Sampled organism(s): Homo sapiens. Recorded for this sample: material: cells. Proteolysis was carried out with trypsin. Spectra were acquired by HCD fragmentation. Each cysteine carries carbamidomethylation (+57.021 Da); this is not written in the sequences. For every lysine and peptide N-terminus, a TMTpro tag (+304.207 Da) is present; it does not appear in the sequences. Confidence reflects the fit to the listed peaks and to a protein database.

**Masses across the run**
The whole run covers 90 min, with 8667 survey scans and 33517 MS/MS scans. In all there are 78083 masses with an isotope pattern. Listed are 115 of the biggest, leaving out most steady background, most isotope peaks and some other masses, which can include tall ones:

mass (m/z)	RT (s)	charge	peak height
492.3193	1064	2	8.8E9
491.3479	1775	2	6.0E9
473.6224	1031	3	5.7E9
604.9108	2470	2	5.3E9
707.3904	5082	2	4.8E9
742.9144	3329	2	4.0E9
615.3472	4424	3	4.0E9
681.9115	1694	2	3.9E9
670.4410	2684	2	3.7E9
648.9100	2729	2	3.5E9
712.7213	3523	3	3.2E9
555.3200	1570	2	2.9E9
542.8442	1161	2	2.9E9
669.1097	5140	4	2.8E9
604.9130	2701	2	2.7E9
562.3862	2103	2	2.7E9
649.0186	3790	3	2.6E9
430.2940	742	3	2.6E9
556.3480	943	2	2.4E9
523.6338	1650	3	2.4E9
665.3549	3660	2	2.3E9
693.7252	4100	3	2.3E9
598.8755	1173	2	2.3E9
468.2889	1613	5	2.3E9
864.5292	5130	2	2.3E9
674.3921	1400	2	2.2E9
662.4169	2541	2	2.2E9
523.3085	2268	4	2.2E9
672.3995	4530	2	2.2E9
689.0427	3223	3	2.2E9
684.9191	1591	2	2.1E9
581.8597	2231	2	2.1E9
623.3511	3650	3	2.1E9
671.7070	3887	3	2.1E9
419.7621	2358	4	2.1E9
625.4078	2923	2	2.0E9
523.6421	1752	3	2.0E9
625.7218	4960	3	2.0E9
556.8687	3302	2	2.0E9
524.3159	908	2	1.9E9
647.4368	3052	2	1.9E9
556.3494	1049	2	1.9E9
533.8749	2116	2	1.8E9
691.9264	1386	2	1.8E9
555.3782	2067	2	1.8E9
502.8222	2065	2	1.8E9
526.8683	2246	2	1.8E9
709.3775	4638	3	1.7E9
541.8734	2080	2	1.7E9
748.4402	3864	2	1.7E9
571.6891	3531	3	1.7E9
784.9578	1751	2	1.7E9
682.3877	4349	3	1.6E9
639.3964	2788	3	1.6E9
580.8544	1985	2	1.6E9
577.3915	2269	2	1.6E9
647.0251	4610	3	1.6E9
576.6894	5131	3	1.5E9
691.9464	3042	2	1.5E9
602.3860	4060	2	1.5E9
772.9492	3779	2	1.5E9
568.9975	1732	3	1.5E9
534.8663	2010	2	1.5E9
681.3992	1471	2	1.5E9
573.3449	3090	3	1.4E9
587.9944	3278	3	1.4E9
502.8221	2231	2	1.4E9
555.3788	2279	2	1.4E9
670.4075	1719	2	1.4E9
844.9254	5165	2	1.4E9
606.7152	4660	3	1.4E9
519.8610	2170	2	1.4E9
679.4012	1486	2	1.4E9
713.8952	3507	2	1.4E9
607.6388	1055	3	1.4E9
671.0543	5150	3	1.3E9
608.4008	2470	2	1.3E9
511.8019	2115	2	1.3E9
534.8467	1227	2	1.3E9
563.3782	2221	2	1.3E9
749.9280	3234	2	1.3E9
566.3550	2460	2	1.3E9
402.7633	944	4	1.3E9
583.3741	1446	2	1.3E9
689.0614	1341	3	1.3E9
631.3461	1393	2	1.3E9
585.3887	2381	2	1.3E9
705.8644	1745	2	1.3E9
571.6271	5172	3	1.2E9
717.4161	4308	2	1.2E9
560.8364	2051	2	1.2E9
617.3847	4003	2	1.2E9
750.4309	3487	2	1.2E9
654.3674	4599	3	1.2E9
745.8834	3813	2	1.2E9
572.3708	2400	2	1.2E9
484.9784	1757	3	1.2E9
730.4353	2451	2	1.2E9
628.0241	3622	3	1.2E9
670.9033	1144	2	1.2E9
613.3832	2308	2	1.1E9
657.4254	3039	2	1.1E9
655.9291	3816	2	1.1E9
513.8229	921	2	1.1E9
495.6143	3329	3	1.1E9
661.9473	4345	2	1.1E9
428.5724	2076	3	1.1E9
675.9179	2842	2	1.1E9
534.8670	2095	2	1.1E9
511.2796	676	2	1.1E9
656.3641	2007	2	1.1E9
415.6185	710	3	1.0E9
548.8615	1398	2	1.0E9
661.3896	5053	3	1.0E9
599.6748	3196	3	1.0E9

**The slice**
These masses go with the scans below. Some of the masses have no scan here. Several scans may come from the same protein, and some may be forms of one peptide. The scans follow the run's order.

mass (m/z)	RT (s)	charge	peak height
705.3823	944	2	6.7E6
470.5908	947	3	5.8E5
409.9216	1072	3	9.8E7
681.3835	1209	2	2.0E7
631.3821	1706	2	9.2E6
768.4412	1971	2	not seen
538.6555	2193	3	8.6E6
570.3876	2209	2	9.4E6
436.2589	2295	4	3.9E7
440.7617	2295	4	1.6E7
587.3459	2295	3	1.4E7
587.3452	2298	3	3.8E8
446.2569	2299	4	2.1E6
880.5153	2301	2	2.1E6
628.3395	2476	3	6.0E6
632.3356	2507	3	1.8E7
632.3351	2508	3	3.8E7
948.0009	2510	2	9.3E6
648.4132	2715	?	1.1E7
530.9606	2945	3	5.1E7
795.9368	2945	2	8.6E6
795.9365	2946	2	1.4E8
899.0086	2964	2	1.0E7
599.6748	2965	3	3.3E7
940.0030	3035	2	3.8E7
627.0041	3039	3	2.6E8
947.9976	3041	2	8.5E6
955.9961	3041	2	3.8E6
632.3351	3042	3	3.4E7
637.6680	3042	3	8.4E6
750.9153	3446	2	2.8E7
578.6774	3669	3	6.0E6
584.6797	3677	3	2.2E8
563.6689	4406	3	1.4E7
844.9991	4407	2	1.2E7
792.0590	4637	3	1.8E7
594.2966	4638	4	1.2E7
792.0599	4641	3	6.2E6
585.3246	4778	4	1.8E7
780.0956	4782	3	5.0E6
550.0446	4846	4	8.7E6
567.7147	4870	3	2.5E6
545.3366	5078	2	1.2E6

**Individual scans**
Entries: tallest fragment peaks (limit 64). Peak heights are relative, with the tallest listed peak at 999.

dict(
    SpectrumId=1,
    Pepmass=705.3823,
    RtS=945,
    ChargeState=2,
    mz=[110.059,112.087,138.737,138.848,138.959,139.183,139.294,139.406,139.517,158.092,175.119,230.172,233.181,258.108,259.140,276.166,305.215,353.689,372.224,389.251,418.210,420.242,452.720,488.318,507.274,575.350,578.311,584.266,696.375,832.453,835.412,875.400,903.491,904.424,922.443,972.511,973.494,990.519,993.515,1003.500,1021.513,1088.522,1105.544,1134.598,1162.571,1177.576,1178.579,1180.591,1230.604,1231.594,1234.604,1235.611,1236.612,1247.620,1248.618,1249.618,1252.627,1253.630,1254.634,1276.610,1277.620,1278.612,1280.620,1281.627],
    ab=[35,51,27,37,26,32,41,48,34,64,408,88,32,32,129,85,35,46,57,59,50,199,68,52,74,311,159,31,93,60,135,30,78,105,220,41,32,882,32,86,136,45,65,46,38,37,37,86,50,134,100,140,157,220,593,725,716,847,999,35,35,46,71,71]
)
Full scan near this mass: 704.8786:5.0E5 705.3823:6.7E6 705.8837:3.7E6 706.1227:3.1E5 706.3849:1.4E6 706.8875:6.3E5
Fragment annotation: 175.119 y1, 276.166 y2, 389.251 y3, 488.318 y4, 575.350 y5, 832.453 y7, 903.491 y8, 990.519 y9, 420.242 b1, 507.274 b2, 578.311 b3, 835.412 b5, 922.443 b6, 1021.513 b7, 1134.598 b8, 158.092 y1-NH3, 259.140 y2-NH3, 372.224 y3-NH3, 972.511 y9-H2O, 973.494 y9-NH3, 1003.500 b7-H2O, 993.515 a7, 696.375 precursor-H2O++, 112.087 Imm-R-NH3, 305.215 cleaved tag
ID: DSAQESVITR
Est. probability: 0.99

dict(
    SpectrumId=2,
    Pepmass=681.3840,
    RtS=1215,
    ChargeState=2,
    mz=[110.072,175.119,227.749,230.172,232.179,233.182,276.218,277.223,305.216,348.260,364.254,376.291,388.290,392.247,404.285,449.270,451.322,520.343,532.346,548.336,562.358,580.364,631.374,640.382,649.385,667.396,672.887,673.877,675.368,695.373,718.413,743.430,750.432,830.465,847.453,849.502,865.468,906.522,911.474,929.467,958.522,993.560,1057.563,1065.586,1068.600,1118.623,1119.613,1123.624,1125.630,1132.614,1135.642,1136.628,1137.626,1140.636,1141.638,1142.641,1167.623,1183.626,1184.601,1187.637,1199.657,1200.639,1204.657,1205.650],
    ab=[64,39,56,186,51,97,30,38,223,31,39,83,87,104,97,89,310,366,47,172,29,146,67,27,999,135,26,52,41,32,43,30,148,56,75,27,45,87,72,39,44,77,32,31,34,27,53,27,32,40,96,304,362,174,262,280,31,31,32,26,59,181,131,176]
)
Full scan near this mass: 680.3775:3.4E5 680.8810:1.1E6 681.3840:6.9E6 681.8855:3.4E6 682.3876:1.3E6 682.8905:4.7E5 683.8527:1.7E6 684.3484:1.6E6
Fragment annotation: 451.322 y1, 580.364 y2, 667.396 y3, 392.247 b1, 449.270 b2, 548.336 b3, 695.373 b4, 562.358 y2-H2O, 649.385 y3-H2O, 750.432 y4-CH4SO, 849.502 y5-CH4SO, 906.522 y6-CH4SO, 631.374 b4-CH4SO, 847.453 b6-CH4SO, 364.254 a1, 520.343 a3, 305.216 cleaved tag
ID: SGVM[+15.9949]SEK
Est. probability: 0.99

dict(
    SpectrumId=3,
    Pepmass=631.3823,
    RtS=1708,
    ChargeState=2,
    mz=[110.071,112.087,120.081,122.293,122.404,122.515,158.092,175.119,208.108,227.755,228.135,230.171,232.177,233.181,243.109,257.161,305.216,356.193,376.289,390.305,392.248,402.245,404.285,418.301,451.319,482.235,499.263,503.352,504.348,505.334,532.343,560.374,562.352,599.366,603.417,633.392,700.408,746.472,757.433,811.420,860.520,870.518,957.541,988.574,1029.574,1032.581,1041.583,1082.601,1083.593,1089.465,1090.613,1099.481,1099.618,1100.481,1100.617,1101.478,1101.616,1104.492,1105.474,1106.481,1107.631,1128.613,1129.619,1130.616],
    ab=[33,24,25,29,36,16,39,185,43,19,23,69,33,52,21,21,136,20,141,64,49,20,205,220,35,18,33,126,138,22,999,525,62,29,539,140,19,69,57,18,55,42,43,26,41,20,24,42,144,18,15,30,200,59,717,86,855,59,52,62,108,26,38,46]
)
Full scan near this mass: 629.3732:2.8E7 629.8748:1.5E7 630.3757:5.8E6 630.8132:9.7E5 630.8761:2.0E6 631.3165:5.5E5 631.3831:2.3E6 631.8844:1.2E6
Fragment annotation: 175.119 y1, 402.245 y3, 700.408 y6, 757.433 y7, 870.518 y8, 392.248 b1, 505.334 b2, 562.352 b3, 633.392 b4, 746.472 b5, 860.520 b6, 988.574 b7, 158.092 y1-NH3, 257.161 y2-NH3, 499.263 y4-NH3, 112.087 Imm-R-NH3, 305.216 cleaved tag
ID: SIGALNQVR
Est. probability: 0.90

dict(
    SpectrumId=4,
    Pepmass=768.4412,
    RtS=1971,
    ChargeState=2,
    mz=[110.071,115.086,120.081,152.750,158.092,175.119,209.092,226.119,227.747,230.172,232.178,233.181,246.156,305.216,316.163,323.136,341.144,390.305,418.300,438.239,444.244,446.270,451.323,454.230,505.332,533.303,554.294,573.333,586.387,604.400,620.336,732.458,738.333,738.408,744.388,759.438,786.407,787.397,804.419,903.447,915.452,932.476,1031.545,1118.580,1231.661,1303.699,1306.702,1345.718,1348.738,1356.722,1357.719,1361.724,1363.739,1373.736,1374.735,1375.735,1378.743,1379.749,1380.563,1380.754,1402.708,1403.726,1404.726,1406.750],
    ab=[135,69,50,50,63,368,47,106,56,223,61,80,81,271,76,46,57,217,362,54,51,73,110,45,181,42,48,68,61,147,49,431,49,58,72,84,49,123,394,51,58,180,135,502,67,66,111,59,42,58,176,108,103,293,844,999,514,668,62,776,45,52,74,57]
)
Fragment annotation: 175.119 y1, 246.156 y2, 446.270 y4, 533.303 y5, 620.336 y6, 804.419 y8, 932.476 y9, 1031.545 y10, 1118.580 y11, 418.300 b1, 505.332 b2, 604.400 b3, 732.458 b4, 158.092 y1-NH3, 316.163 y3-NH3, 786.407 y8-H2O, 787.397 y8-NH3, 915.452 y9-NH3, 586.387 b3-H2O, 390.305 a1, 759.438 precursor-H2O++, 305.216 cleaved tag
ID: ISVQPSSSLSAR
Est. probability: 0.99

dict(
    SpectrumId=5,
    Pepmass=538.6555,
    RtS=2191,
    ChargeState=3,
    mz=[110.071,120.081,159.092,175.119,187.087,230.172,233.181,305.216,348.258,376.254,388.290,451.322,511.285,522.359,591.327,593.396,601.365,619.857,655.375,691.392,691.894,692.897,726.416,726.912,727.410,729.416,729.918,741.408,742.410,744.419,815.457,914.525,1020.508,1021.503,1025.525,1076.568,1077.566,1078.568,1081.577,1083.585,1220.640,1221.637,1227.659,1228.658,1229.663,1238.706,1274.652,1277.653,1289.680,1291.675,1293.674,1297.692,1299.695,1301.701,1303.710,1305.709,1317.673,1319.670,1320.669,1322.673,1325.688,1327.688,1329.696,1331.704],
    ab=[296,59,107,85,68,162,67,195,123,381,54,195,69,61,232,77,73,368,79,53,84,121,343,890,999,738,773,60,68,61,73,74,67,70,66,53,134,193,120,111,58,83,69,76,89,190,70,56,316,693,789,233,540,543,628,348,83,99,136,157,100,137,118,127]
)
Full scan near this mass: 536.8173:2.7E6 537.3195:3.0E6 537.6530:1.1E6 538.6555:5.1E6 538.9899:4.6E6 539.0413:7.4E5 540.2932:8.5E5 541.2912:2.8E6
Fragment annotation: 451.322 y1, 522.359 y2, 593.396 y3, 744.419 y4, 815.457 y5, 914.525 y6, 1238.706 y9, 619.857 y9++, 376.254 b1, 601.365 b3, 726.416 y4-H2O, 348.258 a1, 305.216 cleaved tag
ID: APQVVAEAAK, carrying a sodium ion in place of a proton (+21.982 Da) at an undetermined site
Est. probability: 0.40

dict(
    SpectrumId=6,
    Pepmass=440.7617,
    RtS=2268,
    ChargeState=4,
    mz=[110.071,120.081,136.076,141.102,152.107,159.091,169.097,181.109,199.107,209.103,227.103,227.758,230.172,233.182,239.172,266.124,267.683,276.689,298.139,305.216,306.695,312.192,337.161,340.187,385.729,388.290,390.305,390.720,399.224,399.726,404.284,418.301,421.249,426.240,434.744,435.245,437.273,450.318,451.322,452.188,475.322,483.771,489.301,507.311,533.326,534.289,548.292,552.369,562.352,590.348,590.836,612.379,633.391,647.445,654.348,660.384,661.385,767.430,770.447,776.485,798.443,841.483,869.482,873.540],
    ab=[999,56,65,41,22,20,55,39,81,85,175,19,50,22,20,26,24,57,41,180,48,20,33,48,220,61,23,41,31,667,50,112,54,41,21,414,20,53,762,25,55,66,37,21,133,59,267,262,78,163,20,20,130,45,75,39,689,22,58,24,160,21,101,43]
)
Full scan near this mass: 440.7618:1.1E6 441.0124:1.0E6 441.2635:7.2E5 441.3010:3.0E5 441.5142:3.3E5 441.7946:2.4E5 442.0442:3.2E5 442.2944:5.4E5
Fragment annotation: 451.322 y1, 552.369 y2, 276.689 y2++, 418.301 b1, 533.326 b2, 590.348 b3, 661.385 b4, 798.443 b5, 399.726 b5++, 869.482 b6, 435.245 b6++, 483.771 b7++, 548.292 b8++, 267.683 y2-H2O++, 647.445 y3-H2O, 776.485 y4-H2O, 873.540 y5-H2O, 437.273 y5-H2O++, 390.720 b5-H2O++, 426.240 b6-H2O++, 390.305 a1, 562.352 a3, 633.391 a4, 770.447 a5, 841.483 a6, 141.102 internal AP-CO, 169.097 internal AP, 181.109 internal AH-CO, 199.107 internal PE-CO, 209.103 internal AH, 227.103 internal PE, 266.124 internal GAH, 298.139 internal APE, 337.161 internal GAHA, 340.187 internal PEL, 110.071 Imm-H, 305.216 cleaved tag
ID: LDGAHAPELTK
Est. probability: 0.99

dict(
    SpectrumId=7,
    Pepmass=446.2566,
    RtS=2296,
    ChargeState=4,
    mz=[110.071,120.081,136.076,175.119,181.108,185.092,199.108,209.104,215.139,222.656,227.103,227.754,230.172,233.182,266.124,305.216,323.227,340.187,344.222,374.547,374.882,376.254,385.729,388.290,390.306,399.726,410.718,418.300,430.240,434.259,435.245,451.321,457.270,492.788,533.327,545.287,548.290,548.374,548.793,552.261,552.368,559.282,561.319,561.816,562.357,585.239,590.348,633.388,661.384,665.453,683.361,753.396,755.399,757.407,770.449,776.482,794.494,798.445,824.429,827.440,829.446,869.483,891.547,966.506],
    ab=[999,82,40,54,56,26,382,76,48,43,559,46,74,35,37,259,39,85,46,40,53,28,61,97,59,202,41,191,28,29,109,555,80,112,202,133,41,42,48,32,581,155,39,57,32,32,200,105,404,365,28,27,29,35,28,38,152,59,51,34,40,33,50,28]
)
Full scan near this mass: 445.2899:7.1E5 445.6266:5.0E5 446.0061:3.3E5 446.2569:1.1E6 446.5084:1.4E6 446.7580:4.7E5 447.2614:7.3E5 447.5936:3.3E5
Relative to scan 6, this peptide measures about 21.98 Da heavier. Shared peaks include scan 6's b3, b4, b5, b5++, b6, b6++, y1 and y2. Shifted by that mass, divided by the ion's charge: scan 6's b8++ to 559.282.
Fragment annotation: 451.321 y1, 552.368 y2, 665.453 y3, 457.270 y5++, 492.788 y6++, 561.319 y7++, 374.547 y7+++, 418.300 b1, 533.327 b2, 590.348 b3, 661.384 b4, 798.445 b5, 399.726 b5++, 869.483 b6, 435.245 b6++, 559.282 b8++, 390.306 a1, 562.357 a3, 633.388 a4, 770.449 a5, 181.108 internal AH-CO, 209.104 internal AH, 215.139 internal LT, 266.124 internal GAH, 110.071 Imm-H, 305.216 cleaved tag, 374.882 y7+++ iso1
ID: LDGAHAPELTK plus a sodium ion in place of a proton (+21.982 Da), site not determined
Est. probability: 0.90

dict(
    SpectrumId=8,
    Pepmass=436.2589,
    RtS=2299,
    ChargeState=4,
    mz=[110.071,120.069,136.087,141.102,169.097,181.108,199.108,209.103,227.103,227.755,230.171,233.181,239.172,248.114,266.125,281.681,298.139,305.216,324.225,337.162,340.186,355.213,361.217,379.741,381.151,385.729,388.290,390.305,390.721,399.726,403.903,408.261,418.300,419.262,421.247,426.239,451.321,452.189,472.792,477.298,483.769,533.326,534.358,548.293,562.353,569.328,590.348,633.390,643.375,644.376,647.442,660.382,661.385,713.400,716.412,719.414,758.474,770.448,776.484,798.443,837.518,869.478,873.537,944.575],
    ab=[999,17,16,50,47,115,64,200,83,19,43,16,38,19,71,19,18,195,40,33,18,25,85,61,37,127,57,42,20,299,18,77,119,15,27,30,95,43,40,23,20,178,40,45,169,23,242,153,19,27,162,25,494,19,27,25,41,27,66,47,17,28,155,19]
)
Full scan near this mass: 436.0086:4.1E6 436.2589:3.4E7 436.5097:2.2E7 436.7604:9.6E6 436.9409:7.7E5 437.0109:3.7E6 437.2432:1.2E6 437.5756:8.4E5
Relative to scan 6, this peptide measures about 18.01 Da lighter. Shared peaks include that scan's b3, b4, b5, b5++, b6, b7++, b8++ and y1. Shifted by that mass: that scan's y2 to 534.358.
Fragment annotation: 451.321 y1, 534.358 y2, 647.442 y3, 324.225 y3++, 776.484 y4, 873.537 y5, 944.575 y6, 472.792 y6++, 361.217 y7+++, 403.903 y9+++, 418.300 b1, 533.326 b2, 590.348 b3, 661.385 b4, 798.443 b5, 399.726 b5++, 869.478 b6, 483.769 b7++, 548.293 b8++, 758.474 y4-H2O, 379.741 y4-H2O++, 643.375 b4-H2O, 390.721 b5-H2O++, 426.239 b6-H2O++, 390.305 a1, 562.353 a3, 633.390 a4, 770.448 a5, 141.102 internal AP-CO, 169.097 internal AP, 181.108 internal AH-CO, 199.108 internal PE-CO, 209.103 internal AH, 227.103 internal PE, 266.125 internal GAH, 298.139 internal APE, 337.162 internal GAHA, 340.186 internal PEL, 381.151 internal DGAH, 110.071 Imm-H, 305.216 cleaved tag
ID: LDGAHAPELT[-18.0106]K
Est. probability: 0.90

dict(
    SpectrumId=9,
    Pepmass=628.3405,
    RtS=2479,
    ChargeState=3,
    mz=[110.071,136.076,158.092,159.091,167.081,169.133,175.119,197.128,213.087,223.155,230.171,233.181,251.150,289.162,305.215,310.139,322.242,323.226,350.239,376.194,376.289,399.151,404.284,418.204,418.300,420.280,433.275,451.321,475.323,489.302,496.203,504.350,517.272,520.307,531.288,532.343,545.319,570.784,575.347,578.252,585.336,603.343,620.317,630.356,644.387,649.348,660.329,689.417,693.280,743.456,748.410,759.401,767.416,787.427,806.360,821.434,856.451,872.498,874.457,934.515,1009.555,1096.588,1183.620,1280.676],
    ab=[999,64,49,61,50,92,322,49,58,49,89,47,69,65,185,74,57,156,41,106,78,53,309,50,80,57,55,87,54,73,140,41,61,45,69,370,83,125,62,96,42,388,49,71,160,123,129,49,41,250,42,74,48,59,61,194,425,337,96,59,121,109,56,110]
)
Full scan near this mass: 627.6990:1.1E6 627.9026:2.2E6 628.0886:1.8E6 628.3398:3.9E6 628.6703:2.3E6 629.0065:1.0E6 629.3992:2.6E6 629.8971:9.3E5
Fragment annotation: 175.119 y1, 545.319 y4, 644.387 y5, 743.456 y6, 872.498 y7, 1009.555 y8, 1096.588 y9, 1183.620 y10, 1280.676 y11, 489.302 b2, 603.343 b3, 787.427 b5, 874.457 b6, 570.784 b8++, 620.317 b9++, 158.092 y1-NH3, 585.336 b3-H2O, 856.451 b6-H2O, 575.347 a3, 110.071 Imm-H, 159.091 Imm-W, 305.215 cleaved tag
ID: PSNPSSHEVVAWIR
Est. probability: 0.99

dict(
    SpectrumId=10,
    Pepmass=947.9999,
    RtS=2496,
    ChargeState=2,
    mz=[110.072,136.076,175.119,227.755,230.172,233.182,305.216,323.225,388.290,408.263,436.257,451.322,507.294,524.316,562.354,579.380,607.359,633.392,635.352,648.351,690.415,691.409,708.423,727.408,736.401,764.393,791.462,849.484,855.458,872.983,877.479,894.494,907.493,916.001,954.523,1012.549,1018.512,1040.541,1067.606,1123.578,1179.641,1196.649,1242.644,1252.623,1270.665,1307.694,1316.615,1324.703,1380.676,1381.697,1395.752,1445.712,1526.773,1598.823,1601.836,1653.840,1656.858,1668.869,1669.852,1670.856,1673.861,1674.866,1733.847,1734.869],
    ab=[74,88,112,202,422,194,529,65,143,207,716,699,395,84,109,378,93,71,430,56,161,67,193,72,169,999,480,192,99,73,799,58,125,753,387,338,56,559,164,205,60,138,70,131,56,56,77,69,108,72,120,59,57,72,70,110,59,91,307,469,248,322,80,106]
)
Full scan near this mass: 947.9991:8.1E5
Fragment annotation: 451.322 y1, 579.380 y2, 708.423 y3, 855.458 y4, 1018.512 y5, 436.257 b1, 507.294 b2, 635.352 b3, 764.393 b4, 877.479 b5, 1040.541 b6, 1316.615 b8, 562.354 y2-NH3, 690.415 y3-H2O, 791.462 y4-CH4SO, 954.523 y5-CH4SO, 1067.606 y6-CH4SO, 1196.649 y7-CH4SO, 1242.644 y7-H2O, 1324.703 y8-CH4SO, 1395.752 y9-CH4SO, 1123.578 b7-CH4SO, 1252.623 b8-CH4SO, 1380.676 b9-CH4SO, 408.263 a1, 607.359 a3, 736.401 a4, 849.484 a5, 1012.549 a6, 916.001 precursor-CH4SO++, 136.076 Imm-Y, 305.216 cleaved tag
ID: MAQELYM[+15.9949]EQK
Est. probability: 0.99

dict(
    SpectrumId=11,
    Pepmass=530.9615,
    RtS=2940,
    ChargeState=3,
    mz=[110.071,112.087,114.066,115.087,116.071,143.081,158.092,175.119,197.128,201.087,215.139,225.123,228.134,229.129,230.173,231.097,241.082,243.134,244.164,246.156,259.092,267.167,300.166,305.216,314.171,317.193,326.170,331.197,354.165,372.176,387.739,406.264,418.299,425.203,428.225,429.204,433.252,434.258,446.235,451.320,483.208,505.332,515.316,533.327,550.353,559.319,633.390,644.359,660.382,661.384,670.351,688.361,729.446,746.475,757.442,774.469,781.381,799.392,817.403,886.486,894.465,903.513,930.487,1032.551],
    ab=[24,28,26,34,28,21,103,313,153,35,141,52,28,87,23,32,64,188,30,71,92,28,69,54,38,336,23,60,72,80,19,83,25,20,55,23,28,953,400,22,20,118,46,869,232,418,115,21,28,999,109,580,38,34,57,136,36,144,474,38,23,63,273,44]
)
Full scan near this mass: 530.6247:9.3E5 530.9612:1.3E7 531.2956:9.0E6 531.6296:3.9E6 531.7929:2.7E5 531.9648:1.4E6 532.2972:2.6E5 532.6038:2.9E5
Fragment annotation: 175.119 y1, 246.156 y2, 317.193 y3, 446.235 y4, 559.319 y5, 688.361 y6, 817.403 y7, 930.487 y8, 434.258 b1, 533.327 b2, 661.384 b3, 774.469 b4, 903.513 b5, 1032.551 b6, 158.092 y1-NH3, 229.129 y2-NH3, 300.166 y3-NH3, 428.225 y4-H2O, 429.204 y4-NH3, 670.351 y6-H2O, 799.392 y7-H2O, 515.316 b2-H2O, 644.359 b3-NH3, 757.442 b4-NH3, 886.486 b5-NH3, 406.264 a1, 505.332 a2, 633.390 a3, 746.475 a4, 115.087 internal AA-CO, 143.081 internal AA, 201.087 internal EA, 215.139 internal LE-CO, 225.123 internal LE-H2O, 228.134 internal VQ, 231.097 internal EE-CO, 241.082 internal EE-H2O, 243.134 internal LE, 259.092 internal EE, 314.171 internal LEA, 354.165 internal LEE-H2O, 372.176 internal LEE, 112.087 Imm-R-NH3, 305.216 cleaved tag
ID: EVQLEELEAAR
Est. probability: 0.99

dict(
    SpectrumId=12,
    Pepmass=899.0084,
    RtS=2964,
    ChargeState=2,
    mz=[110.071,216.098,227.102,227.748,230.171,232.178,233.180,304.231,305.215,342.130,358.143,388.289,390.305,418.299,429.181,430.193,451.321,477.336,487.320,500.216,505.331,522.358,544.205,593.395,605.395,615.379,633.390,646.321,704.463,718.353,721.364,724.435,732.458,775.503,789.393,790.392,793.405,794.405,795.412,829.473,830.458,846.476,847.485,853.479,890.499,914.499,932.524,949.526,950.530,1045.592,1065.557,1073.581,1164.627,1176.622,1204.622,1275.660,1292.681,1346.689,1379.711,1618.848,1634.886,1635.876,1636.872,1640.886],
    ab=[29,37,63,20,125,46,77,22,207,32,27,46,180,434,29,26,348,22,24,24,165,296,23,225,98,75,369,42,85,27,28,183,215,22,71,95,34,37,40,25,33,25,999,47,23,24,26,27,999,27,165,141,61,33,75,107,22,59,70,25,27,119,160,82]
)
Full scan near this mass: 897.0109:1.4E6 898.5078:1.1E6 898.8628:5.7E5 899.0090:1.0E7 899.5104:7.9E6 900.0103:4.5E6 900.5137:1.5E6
Fragment annotation: 451.321 y1, 522.358 y2, 593.395 y3, 724.435 y4, 853.479 y5, 950.530 y6, 1065.557 y7, 1164.627 y8, 1292.681 y9, 1379.711 y10, 418.299 b1, 505.331 b2, 633.390 b3, 732.458 b4, 847.485 b5, 1073.581 b7, 1204.622 b8, 1275.660 b9, 1346.689 b10, 932.524 y6-H2O, 487.320 b2-H2O, 615.379 b3-H2O, 829.473 b5-H2O, 830.458 b5-NH3, 390.305 a1, 477.336 a2, 605.395 a3, 704.463 a4, 1045.592 a7, 1176.622 a8, 890.499 precursor-NH3++, 216.098 internal SQ, 227.102 internal PE, 342.130 internal DPE, 358.143 internal PEM, 429.181 internal PEMA, 430.193 internal SQVD, 500.216 internal PEMAA, 305.215 cleaved tag
ID: LSQVDPEMAAK
Est. probability: 0.99

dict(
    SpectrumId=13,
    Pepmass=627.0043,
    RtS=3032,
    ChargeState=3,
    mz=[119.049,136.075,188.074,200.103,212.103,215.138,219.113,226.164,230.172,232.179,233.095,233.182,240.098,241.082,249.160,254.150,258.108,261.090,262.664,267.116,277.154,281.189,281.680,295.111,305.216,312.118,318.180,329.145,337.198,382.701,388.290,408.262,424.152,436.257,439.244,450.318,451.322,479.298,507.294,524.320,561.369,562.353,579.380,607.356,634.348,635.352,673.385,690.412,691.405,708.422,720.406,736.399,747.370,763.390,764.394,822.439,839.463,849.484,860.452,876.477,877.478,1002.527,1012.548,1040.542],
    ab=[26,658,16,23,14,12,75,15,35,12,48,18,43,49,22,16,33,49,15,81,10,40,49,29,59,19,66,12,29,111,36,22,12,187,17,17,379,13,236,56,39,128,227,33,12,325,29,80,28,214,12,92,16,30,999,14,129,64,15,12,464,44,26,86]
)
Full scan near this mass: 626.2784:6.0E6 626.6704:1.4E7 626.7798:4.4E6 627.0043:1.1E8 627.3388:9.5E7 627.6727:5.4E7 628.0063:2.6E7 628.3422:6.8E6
Against scan 10, the neutral mass is about 15.99 Da lighter. Recurring here: scan 10's b2, b3, b4, b5, b6, y1, y2 and y3. Moved by the same mass: that scan's y4 to 839.463, y5 to 1002.527.
Fragment annotation: 451.322 y1, 226.164 y1++, 579.380 y2, 708.422 y3, 839.463 y4, 1002.527 y5, 436.257 b1, 507.294 b2, 635.352 b3, 764.394 b4, 877.478 b5, 1040.542 b6, 561.369 y2-H2O, 562.353 y2-NH3, 281.680 y2-NH3++, 690.412 y3-H2O, 822.439 y4-NH3, 747.370 b4-NH3, 860.452 b5-NH3, 408.262 a1, 479.298 a2, 607.356 a3, 736.399 a4, 849.484 a5, 1012.548 a6, 200.103 internal AQ, 233.095 internal ME-CO, 240.098 internal QE-H2O, 249.160 internal LY-CO, 258.108 internal QE, 261.090 internal ME, 267.116 internal YM-CO, 277.154 internal LY, 295.111 internal YM, 329.145 internal AQE, 424.152 internal YME, 136.075 Imm-Y, 305.216 cleaved tag
ID: MAQELYMEQK
Est. probability: 0.99

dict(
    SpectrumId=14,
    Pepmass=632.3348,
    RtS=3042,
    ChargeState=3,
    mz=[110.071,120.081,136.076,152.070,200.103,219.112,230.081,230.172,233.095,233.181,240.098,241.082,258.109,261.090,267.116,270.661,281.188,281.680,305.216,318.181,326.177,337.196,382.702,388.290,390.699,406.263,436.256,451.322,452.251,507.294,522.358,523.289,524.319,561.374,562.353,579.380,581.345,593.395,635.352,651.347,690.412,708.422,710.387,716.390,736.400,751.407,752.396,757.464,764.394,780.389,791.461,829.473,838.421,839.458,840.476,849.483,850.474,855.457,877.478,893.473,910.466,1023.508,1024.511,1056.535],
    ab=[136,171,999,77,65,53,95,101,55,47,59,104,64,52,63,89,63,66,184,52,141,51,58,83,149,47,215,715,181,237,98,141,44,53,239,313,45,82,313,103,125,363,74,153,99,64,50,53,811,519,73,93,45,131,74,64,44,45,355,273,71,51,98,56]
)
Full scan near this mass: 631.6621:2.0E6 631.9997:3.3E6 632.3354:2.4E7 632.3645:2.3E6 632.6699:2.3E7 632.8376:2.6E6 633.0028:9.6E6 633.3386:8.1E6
Same neutral mass as scan 10, in a different charge state, but 9 min later. A modification may sit on another residue here, which would move the fragments between the two sites. Recurring here: that scan's y1, y2 and y3.
Fragment annotation: 451.322 y1, 579.380 y2, 708.422 y3, 839.458 y4, 452.251 b1, 523.289 b2, 651.347 b3, 780.389 b4, 893.473 b5, 1056.535 b6, 562.353 y2-NH3, 281.680 y2-NH3++, 690.412 y3-H2O, 716.390 b4-CH4SO, 829.473 b5-CH4SO, 752.396 a4, 200.103 internal AQ, 233.095 internal ME-CO, 240.098 internal QE-H2O, 258.109 internal QE, 261.090 internal ME, 136.076 Imm-Y, 305.216 cleaved tag
ID: M[+15.9949]AQELYMEQK
Est. probability: 0.90
Close rivals: MAQELYM[+15.9949]EQK (prob. 0.10)

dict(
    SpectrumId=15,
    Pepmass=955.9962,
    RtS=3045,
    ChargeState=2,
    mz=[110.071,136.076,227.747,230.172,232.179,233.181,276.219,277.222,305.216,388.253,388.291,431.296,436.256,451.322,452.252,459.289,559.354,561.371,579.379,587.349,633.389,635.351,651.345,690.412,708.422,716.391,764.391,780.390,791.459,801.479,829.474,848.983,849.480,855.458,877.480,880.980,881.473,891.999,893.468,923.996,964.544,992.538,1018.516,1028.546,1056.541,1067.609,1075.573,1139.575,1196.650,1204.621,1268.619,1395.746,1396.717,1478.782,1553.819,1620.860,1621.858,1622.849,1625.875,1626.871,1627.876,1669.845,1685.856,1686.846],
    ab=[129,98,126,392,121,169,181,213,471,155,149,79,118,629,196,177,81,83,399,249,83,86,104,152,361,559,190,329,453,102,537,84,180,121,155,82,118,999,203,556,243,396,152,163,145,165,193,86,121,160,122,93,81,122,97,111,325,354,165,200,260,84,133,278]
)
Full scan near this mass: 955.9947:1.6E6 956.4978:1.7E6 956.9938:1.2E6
Relative to scan 10, the neutral mass is about 15.99 Da heavier. The peaks in common include that scan's y1, y2, y3, y4 and y5. Shifted by that mass: that scan's b1 to 452.252, b3 to 651.345, b4 to 780.390, b5 to 893.468, b6 to 1056.541.
Fragment annotation: 451.322 y1, 579.379 y2, 708.422 y3, 855.458 y4, 1018.516 y5, 452.252 b1, 651.345 b3, 780.390 b4, 893.468 b5, 1056.541 b6, 561.371 y2-H2O, 690.412 y3-H2O, 791.459 y4-CH4SO, 1067.609 y6-CH4SO, 1196.650 y7-CH4SO, 1395.746 y9-CH4SO, 459.289 b2-CH4SO, 587.349 b3-CH4SO, 716.391 b4-CH4SO, 829.474 b5-CH4SO, 992.538 b6-CH4SO, 1139.575 b7-CH4SO, 1268.619 b8-CH4SO, 1028.546 a6, 923.996 precursor-CH4SO++, 136.076 Imm-Y, 305.216 cleaved tag
ID: M[+15.9949]AQELYM[+15.9949]EQK
Est. probability: 0.99

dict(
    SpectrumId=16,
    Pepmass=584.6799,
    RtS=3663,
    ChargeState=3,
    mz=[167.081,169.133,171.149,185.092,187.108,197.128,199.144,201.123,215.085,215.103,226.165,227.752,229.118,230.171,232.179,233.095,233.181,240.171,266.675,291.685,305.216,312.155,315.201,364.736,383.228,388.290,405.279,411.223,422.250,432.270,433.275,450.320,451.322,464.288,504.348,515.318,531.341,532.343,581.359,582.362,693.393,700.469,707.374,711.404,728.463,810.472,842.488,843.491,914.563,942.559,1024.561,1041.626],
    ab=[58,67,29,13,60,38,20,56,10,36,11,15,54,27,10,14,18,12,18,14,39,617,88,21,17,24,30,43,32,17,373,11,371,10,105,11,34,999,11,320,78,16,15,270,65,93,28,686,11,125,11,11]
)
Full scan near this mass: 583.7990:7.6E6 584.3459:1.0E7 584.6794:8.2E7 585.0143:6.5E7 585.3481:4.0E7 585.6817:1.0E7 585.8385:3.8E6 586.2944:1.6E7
Fragment annotation: 451.322 y1, 226.165 y1++, 582.362 y2, 291.685 y2++, 711.404 y3, 810.472 y4, 1024.561 y6, 433.275 b1, 532.343 b2, 728.463 b4, 843.491 b5, 942.559 b6, 1041.626 b7, 693.393 y3-H2O, 515.318 b2-NH3, 405.279 a1, 504.348 a2, 700.469 a4, 914.563 a6, 169.133 internal VP-CO, 171.149 internal VV-CO, 187.108 internal VD-CO, 197.128 internal VP, 199.144 internal VV, 201.123 internal VE-CO, 215.103 internal VD, 229.118 internal VE, 312.155 internal PVD, 411.223 internal VPVD, 305.216 cleaved tag
ID: QVPVDVVEMK
Est. probability: 0.99

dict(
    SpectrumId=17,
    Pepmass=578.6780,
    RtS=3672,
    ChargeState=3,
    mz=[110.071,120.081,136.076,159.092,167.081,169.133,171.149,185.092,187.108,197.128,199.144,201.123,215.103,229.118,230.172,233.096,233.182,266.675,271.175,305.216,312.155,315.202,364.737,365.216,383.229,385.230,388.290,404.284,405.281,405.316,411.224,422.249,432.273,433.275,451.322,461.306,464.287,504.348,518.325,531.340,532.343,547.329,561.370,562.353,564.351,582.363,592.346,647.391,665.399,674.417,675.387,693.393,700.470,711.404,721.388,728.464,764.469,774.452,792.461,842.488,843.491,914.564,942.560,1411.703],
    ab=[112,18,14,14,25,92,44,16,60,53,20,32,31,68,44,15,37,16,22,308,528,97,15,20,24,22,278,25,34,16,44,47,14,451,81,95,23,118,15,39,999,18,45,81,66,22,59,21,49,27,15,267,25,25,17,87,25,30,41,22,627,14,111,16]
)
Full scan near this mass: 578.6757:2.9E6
Compared with scan 16, the neutral mass is about 18.01 Da lighter. Shared peaks include scan 16's b1, b2, b4, b5, b6, y1 and y2. Shifted by that mass: that scan's y3 to 693.393, y4 to 792.461.
Fragment annotation: 451.322 y1, 582.363 y2, 693.393 y3, 792.461 y4, 433.275 b1, 532.343 b2, 728.464 b4, 843.491 b5, 942.560 b6, 564.351 y2-H2O, 675.387 y3-H2O, 774.452 y4-H2O, 405.281 a1, 504.348 a2, 700.470 a4, 914.564 a6, 169.133 internal VP-CO, 171.149 internal VV-CO, 187.108 internal VD-CO, 197.128 internal VP, 199.144 internal VV, 215.103 internal VD, 312.155 internal PVD, 411.224 internal VPVD, 305.216 cleaved tag
ID: QVPVDVVE[-18.0106]MK
Est. probability: 0.80

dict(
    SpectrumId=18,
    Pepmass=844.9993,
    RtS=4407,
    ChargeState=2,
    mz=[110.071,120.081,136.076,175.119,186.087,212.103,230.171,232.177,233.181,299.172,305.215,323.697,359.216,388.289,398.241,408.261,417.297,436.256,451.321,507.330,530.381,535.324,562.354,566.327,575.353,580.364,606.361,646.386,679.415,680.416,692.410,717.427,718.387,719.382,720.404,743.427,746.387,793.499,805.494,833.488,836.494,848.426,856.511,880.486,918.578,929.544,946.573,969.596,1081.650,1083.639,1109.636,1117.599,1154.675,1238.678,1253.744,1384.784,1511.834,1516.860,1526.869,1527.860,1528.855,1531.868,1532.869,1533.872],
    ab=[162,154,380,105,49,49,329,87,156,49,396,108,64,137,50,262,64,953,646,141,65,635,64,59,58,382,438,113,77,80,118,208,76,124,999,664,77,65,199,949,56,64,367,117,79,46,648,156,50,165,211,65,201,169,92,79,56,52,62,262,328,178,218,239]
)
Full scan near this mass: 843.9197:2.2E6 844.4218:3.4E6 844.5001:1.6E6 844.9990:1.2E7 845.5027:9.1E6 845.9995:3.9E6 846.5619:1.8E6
Fragment annotation: 451.321 y1, 580.364 y2, 743.427 y3, 856.511 y4, 969.596 y5, 1083.639 y6, 1154.675 y7, 1253.744 y8, 436.256 b1, 535.324 b2, 606.361 b3, 720.404 b4, 833.488 b5, 946.573 b6, 1109.636 b7, 1238.678 b8, 562.354 y2-H2O, 929.544 b6-NH3, 408.261 a1, 507.330 a2, 692.410 a4, 805.494 a5, 918.578 a6, 836.494 precursor-NH3++, 186.087 internal AN, 299.172 internal ANL, 398.241 internal VANL, 136.076 Imm-Y, 305.215 cleaved tag
ID: MVANLLYEK
Est. probability: 0.99

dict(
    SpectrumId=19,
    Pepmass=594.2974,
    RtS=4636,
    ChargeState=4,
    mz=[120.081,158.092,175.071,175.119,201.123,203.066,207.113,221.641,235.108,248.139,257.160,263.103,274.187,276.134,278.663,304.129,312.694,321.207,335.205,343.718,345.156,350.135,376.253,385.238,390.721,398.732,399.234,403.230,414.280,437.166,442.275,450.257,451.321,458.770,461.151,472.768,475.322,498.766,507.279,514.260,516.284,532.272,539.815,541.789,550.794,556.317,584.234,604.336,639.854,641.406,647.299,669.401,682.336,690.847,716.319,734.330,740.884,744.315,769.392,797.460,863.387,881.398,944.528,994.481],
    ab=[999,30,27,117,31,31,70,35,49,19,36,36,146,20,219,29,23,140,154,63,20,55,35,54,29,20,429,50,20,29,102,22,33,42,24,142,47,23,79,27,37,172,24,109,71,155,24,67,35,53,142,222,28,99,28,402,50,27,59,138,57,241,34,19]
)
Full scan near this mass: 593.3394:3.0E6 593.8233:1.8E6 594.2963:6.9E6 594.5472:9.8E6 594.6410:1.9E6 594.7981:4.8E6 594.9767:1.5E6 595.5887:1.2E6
Fragment annotation: 175.119 y1, 274.187 y2, 403.230 y3, 532.272 y4, 647.299 y5, 734.330 y6, 881.398 y7, 994.481 y8, 442.275 b1, 221.641 b1++, 556.317 b2, 278.663 b2++, 669.401 b3, 335.205 b3++, 797.460 b4, 399.234 b4++, 944.528 b5, 472.768 b5++, 516.284 b6++, 690.847 b9++, 158.092 y1-NH3, 257.160 y2-NH3, 514.260 y4-H2O, 716.319 y6-H2O, 863.387 y7-H2O, 390.721 b4-NH3++, 507.279 b6-H2O++, 550.794 b7-H2O++, 682.336 b9-NH3++, 414.280 a1, 641.406 a3, 175.071 internal SS, 203.066 internal SD, 207.113 internal FS-CO, 235.108 internal FS, 248.139 internal QF-CO, 263.103 internal FD, 276.134 internal QF, 350.135 internal SFD, 437.166 internal SSFD, 461.151 internal SDEE, 120.081 Imm-F
ID: HNIQFSSFDIFSDEEVR
Est. probability: 0.99

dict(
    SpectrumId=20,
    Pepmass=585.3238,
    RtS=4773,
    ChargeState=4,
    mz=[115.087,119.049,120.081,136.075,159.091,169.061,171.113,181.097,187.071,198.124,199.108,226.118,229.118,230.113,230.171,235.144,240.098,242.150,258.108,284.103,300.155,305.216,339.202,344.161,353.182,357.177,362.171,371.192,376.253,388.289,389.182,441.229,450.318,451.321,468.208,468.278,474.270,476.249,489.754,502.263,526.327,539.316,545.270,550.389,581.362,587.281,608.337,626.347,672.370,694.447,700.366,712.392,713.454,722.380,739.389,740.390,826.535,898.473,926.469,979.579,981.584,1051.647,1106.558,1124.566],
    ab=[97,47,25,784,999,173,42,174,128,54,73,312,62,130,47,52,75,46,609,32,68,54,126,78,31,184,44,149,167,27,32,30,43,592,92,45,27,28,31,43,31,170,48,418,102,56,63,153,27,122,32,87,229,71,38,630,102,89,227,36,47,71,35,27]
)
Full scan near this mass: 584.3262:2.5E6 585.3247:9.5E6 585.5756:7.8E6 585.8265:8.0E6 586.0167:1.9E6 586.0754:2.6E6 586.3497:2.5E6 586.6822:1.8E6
Fragment annotation: 451.321 y1, 550.389 y2, 713.454 y3, 826.535 y4, 1051.647 y6, 526.327 y6++, 376.253 b1, 539.316 b2, 626.347 b3, 740.390 b4, 926.469 b5, 1124.566 b7, 608.337 b3-H2O, 722.380 b4-H2O, 1106.558 b7-H2O, 712.392 a4, 898.473 a5, 171.113 internal PT-CO, 181.097 internal PT-H2O, 198.124 internal PQ-CO, 199.108 internal PT, 226.118 internal PQ, 242.150 internal QL, 339.202 internal PQL, 344.161 internal PTY-H2O, 362.171 internal PTY, 389.182 internal YPQ, 502.263 internal YPQL, 587.281 internal PTYPQ, 700.366 internal PTYPQL, 136.075 Imm-Y, 159.091 Imm-W, 305.216 cleaved tag
ID: AYSNWPTYPQLYVK
Est. probability: 0.99

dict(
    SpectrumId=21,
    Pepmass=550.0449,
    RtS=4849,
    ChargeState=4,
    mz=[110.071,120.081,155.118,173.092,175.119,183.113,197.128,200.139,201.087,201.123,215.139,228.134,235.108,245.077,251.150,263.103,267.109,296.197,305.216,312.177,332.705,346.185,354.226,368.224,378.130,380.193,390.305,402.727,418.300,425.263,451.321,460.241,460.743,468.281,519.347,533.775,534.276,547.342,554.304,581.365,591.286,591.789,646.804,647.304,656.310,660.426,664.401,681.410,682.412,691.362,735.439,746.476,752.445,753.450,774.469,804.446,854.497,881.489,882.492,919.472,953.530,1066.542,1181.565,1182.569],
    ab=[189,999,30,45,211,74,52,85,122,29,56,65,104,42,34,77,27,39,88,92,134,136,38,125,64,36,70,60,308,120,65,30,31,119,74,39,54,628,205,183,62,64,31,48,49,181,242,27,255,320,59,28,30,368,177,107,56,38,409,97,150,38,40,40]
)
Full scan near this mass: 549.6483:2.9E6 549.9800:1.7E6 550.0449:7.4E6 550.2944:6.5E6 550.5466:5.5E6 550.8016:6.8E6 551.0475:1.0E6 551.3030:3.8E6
Fragment annotation: 175.119 y1, 312.177 y2, 425.263 y3, 554.304 y4, 691.362 y5, 346.185 y5++, 804.446 y6, 402.727 y6++, 919.472 y7, 460.241 y7++, 1066.542 y8, 533.775 y8++, 1181.565 y9, 591.286 y9++, 418.300 b1, 547.342 b2, 660.426 b3, 774.469 b4, 646.804 y10-H2O++, 390.305 a1, 519.347 a2, 746.476 a4, 200.139 internal LN-CO, 228.134 internal LN, 235.108 internal DF-CO, 245.077 internal ED, 251.150 internal IH, 263.103 internal DF, 267.109 internal HE, 378.130 internal DFD, 380.193 internal IHE, 110.071 Imm-H, 120.081 Imm-F, 305.216 cleaved tag, 460.743 y7++ iso1, 591.789 y9++ iso1, 647.304 y10-H2O++ iso1, 1182.569 y9 iso1
ID: LELNLEDFDIHELHR
Est. probability: 0.99

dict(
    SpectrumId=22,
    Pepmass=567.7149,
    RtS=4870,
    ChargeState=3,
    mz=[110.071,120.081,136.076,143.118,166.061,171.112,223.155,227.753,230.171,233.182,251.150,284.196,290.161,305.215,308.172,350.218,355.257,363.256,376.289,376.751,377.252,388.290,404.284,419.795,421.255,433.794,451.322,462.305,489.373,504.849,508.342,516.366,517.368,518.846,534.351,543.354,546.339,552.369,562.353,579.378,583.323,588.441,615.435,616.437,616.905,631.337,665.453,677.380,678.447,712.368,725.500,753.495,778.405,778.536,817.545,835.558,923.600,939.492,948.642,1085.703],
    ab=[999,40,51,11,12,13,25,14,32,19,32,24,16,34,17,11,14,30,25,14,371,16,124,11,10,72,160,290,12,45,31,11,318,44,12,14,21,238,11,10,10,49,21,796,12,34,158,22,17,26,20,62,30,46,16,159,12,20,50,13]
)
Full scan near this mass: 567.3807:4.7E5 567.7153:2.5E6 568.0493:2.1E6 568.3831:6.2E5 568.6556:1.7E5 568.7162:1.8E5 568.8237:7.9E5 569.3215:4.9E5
Fragment annotation: 451.322 y1, 552.369 y2, 665.453 y3, 778.536 y4, 835.558 y5, 948.642 y6, 1085.703 y7, 543.354 y7++, 404.284 b1, 517.368 b2, 616.437 b3, 753.495 b4, 377.252 b4++, 433.794 b5++, 923.600 b6, 462.305 b6++, 518.846 b7++, 817.545 y5-H2O, 616.905 b9-H2O++, 376.289 a1, 489.373 a2, 588.441 a3, 725.500 a4, 143.118 internal LG-CO, 171.112 internal LG, 223.155 internal HL-CO, 251.150 internal HL, 284.196 internal LGL, 308.172 internal HLG, 350.218 internal LVH, 421.255 internal HLGL, 110.071 Imm-H, 305.215 cleaved tag
ID: VLVHLGLLTK
Est. probability: 0.99

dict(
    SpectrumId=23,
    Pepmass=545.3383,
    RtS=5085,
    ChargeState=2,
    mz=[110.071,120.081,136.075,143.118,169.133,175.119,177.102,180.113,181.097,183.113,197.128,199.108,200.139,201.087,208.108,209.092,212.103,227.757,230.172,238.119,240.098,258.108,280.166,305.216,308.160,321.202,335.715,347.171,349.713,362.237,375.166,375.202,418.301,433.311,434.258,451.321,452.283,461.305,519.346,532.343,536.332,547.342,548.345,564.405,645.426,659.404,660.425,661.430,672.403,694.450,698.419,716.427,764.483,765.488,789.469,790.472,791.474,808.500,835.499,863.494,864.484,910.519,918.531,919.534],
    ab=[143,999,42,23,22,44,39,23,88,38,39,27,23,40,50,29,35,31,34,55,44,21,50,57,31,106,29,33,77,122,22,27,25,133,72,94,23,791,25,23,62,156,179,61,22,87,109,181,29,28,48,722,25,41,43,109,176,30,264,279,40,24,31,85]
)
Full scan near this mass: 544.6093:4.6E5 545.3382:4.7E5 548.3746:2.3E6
Fragment annotation: no ion series assigned
ID: no confident match

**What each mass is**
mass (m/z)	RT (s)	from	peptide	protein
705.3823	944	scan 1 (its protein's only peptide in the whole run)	DSAQESVITR	RABGAP1L (rests on one peptide)
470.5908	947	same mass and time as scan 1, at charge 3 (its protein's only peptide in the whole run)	DSAQESVITR	RABGAP1L (rests on one peptide)
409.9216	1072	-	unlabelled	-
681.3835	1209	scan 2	SGVM[+15.9949]SEK	DKC1
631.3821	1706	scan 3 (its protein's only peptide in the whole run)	SIGALNQVR	KCNN4 (rests on one peptide)
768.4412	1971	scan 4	ISVQPSSSLSAR	MARCHF7
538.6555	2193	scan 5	APQVVAEAAK, carrying a sodium ion in place of a proton (+21.982 Da) at an undetermined site (only a guess)	DKC1, if the peptide is right
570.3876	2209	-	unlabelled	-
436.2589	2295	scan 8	LDGAHAPELT[-18.0106]K	GLRX3
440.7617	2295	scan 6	LDGAHAPELTK	GLRX3
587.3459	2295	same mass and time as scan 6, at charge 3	LDGAHAPELTK	GLRX3
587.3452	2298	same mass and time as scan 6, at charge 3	LDGAHAPELTK	GLRX3
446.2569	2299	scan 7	LDGAHAPELTK + a sodium ion in place of a proton (+21.982 Da) (site open)	GLRX3
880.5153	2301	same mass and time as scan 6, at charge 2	LDGAHAPELTK	GLRX3
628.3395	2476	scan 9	PSNPSSHEVVAWIR	DKC1
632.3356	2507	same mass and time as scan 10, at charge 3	MAQELYM[+15.9949]EQK	EIF3B
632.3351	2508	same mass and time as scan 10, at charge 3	MAQELYM[+15.9949]EQK	EIF3B
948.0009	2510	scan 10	MAQELYM[+15.9949]EQK	EIF3B
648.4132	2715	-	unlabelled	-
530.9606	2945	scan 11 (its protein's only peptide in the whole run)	EVQLEELEAAR	GALK1 (rests on one peptide)
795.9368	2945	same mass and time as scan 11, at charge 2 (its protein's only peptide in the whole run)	EVQLEELEAAR	GALK1 (rests on one peptide)
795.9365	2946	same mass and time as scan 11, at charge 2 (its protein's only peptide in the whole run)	EVQLEELEAAR	GALK1 (rests on one peptide)
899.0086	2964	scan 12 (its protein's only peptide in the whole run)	LSQVDPEMAAK	TRIT1 (rests on one peptide)
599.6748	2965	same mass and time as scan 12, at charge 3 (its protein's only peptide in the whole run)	LSQVDPEMAAK	TRIT1 (rests on one peptide)
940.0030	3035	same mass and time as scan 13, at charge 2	MAQELYMEQK	EIF3B
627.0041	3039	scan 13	MAQELYMEQK	EIF3B
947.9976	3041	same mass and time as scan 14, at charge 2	M[+15.9949]AQELYMEQK (site uncertain)	EIF3B
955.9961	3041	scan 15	M[+15.9949]AQELYM[+15.9949]EQK	EIF3B
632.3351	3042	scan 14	M[+15.9949]AQELYMEQK (site uncertain)	EIF3B
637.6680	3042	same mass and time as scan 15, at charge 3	M[+15.9949]AQELYM[+15.9949]EQK	EIF3B
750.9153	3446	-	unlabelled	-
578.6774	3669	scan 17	QVPVDVVE[-18.0106]MK (uncertain)	EIF3B, if the peptide is right
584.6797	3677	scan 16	QVPVDVVEMK	EIF3B
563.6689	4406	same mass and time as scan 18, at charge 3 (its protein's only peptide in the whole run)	MVANLLYEK	PSMB3 (rests on one peptide)
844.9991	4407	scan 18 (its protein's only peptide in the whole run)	MVANLLYEK	PSMB3 (rests on one peptide)
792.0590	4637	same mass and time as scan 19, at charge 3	HNIQFSSFDIFSDEEVR	GLRX3
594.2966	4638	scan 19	HNIQFSSFDIFSDEEVR	GLRX3
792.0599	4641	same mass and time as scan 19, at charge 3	HNIQFSSFDIFSDEEVR	GLRX3
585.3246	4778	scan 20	AYSNWPTYPQLYVK	GLRX3
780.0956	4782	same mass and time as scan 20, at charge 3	AYSNWPTYPQLYVK	GLRX3
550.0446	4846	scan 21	LELNLEDFDIHELHR	MARCHF7
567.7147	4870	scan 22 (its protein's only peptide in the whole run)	VLVHLGLLTK	MGAT5 (rests on one peptide)
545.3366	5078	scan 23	unlabelled	-

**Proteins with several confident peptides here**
- Scans 2 and 9: 2 peptides of H/ACA ribonucleoprotein complex subunit DKC1 (DKC1, O60832). These scans cover residues 97-110 and 251-257 of its 514 residues. Scan 5 may belong here too.
- Scans 4 and 21: 2 peptides of E3 ubiquitin-protein ligase MARCHF7 (MARCHF7, Q9H992). These scans cover residues 12-23 and 611-625 of its 704 residues.
- Scans 6, 7, 8, 19 and 20: 3 peptides of Glutaredoxin-3 (GLRX3, O76003). These scans cover residues 100-110, 172-188 and 295-308 of its 335 residues.
- Scans 10, 13, 14, 15 and 16: 2 peptides of Eukaryotic translation initiation factor 3 subunit B (EIF3B, P55884). These scans cover residues 553-562 and 763-772 of its 814 residues. Scan 17 may belong here too.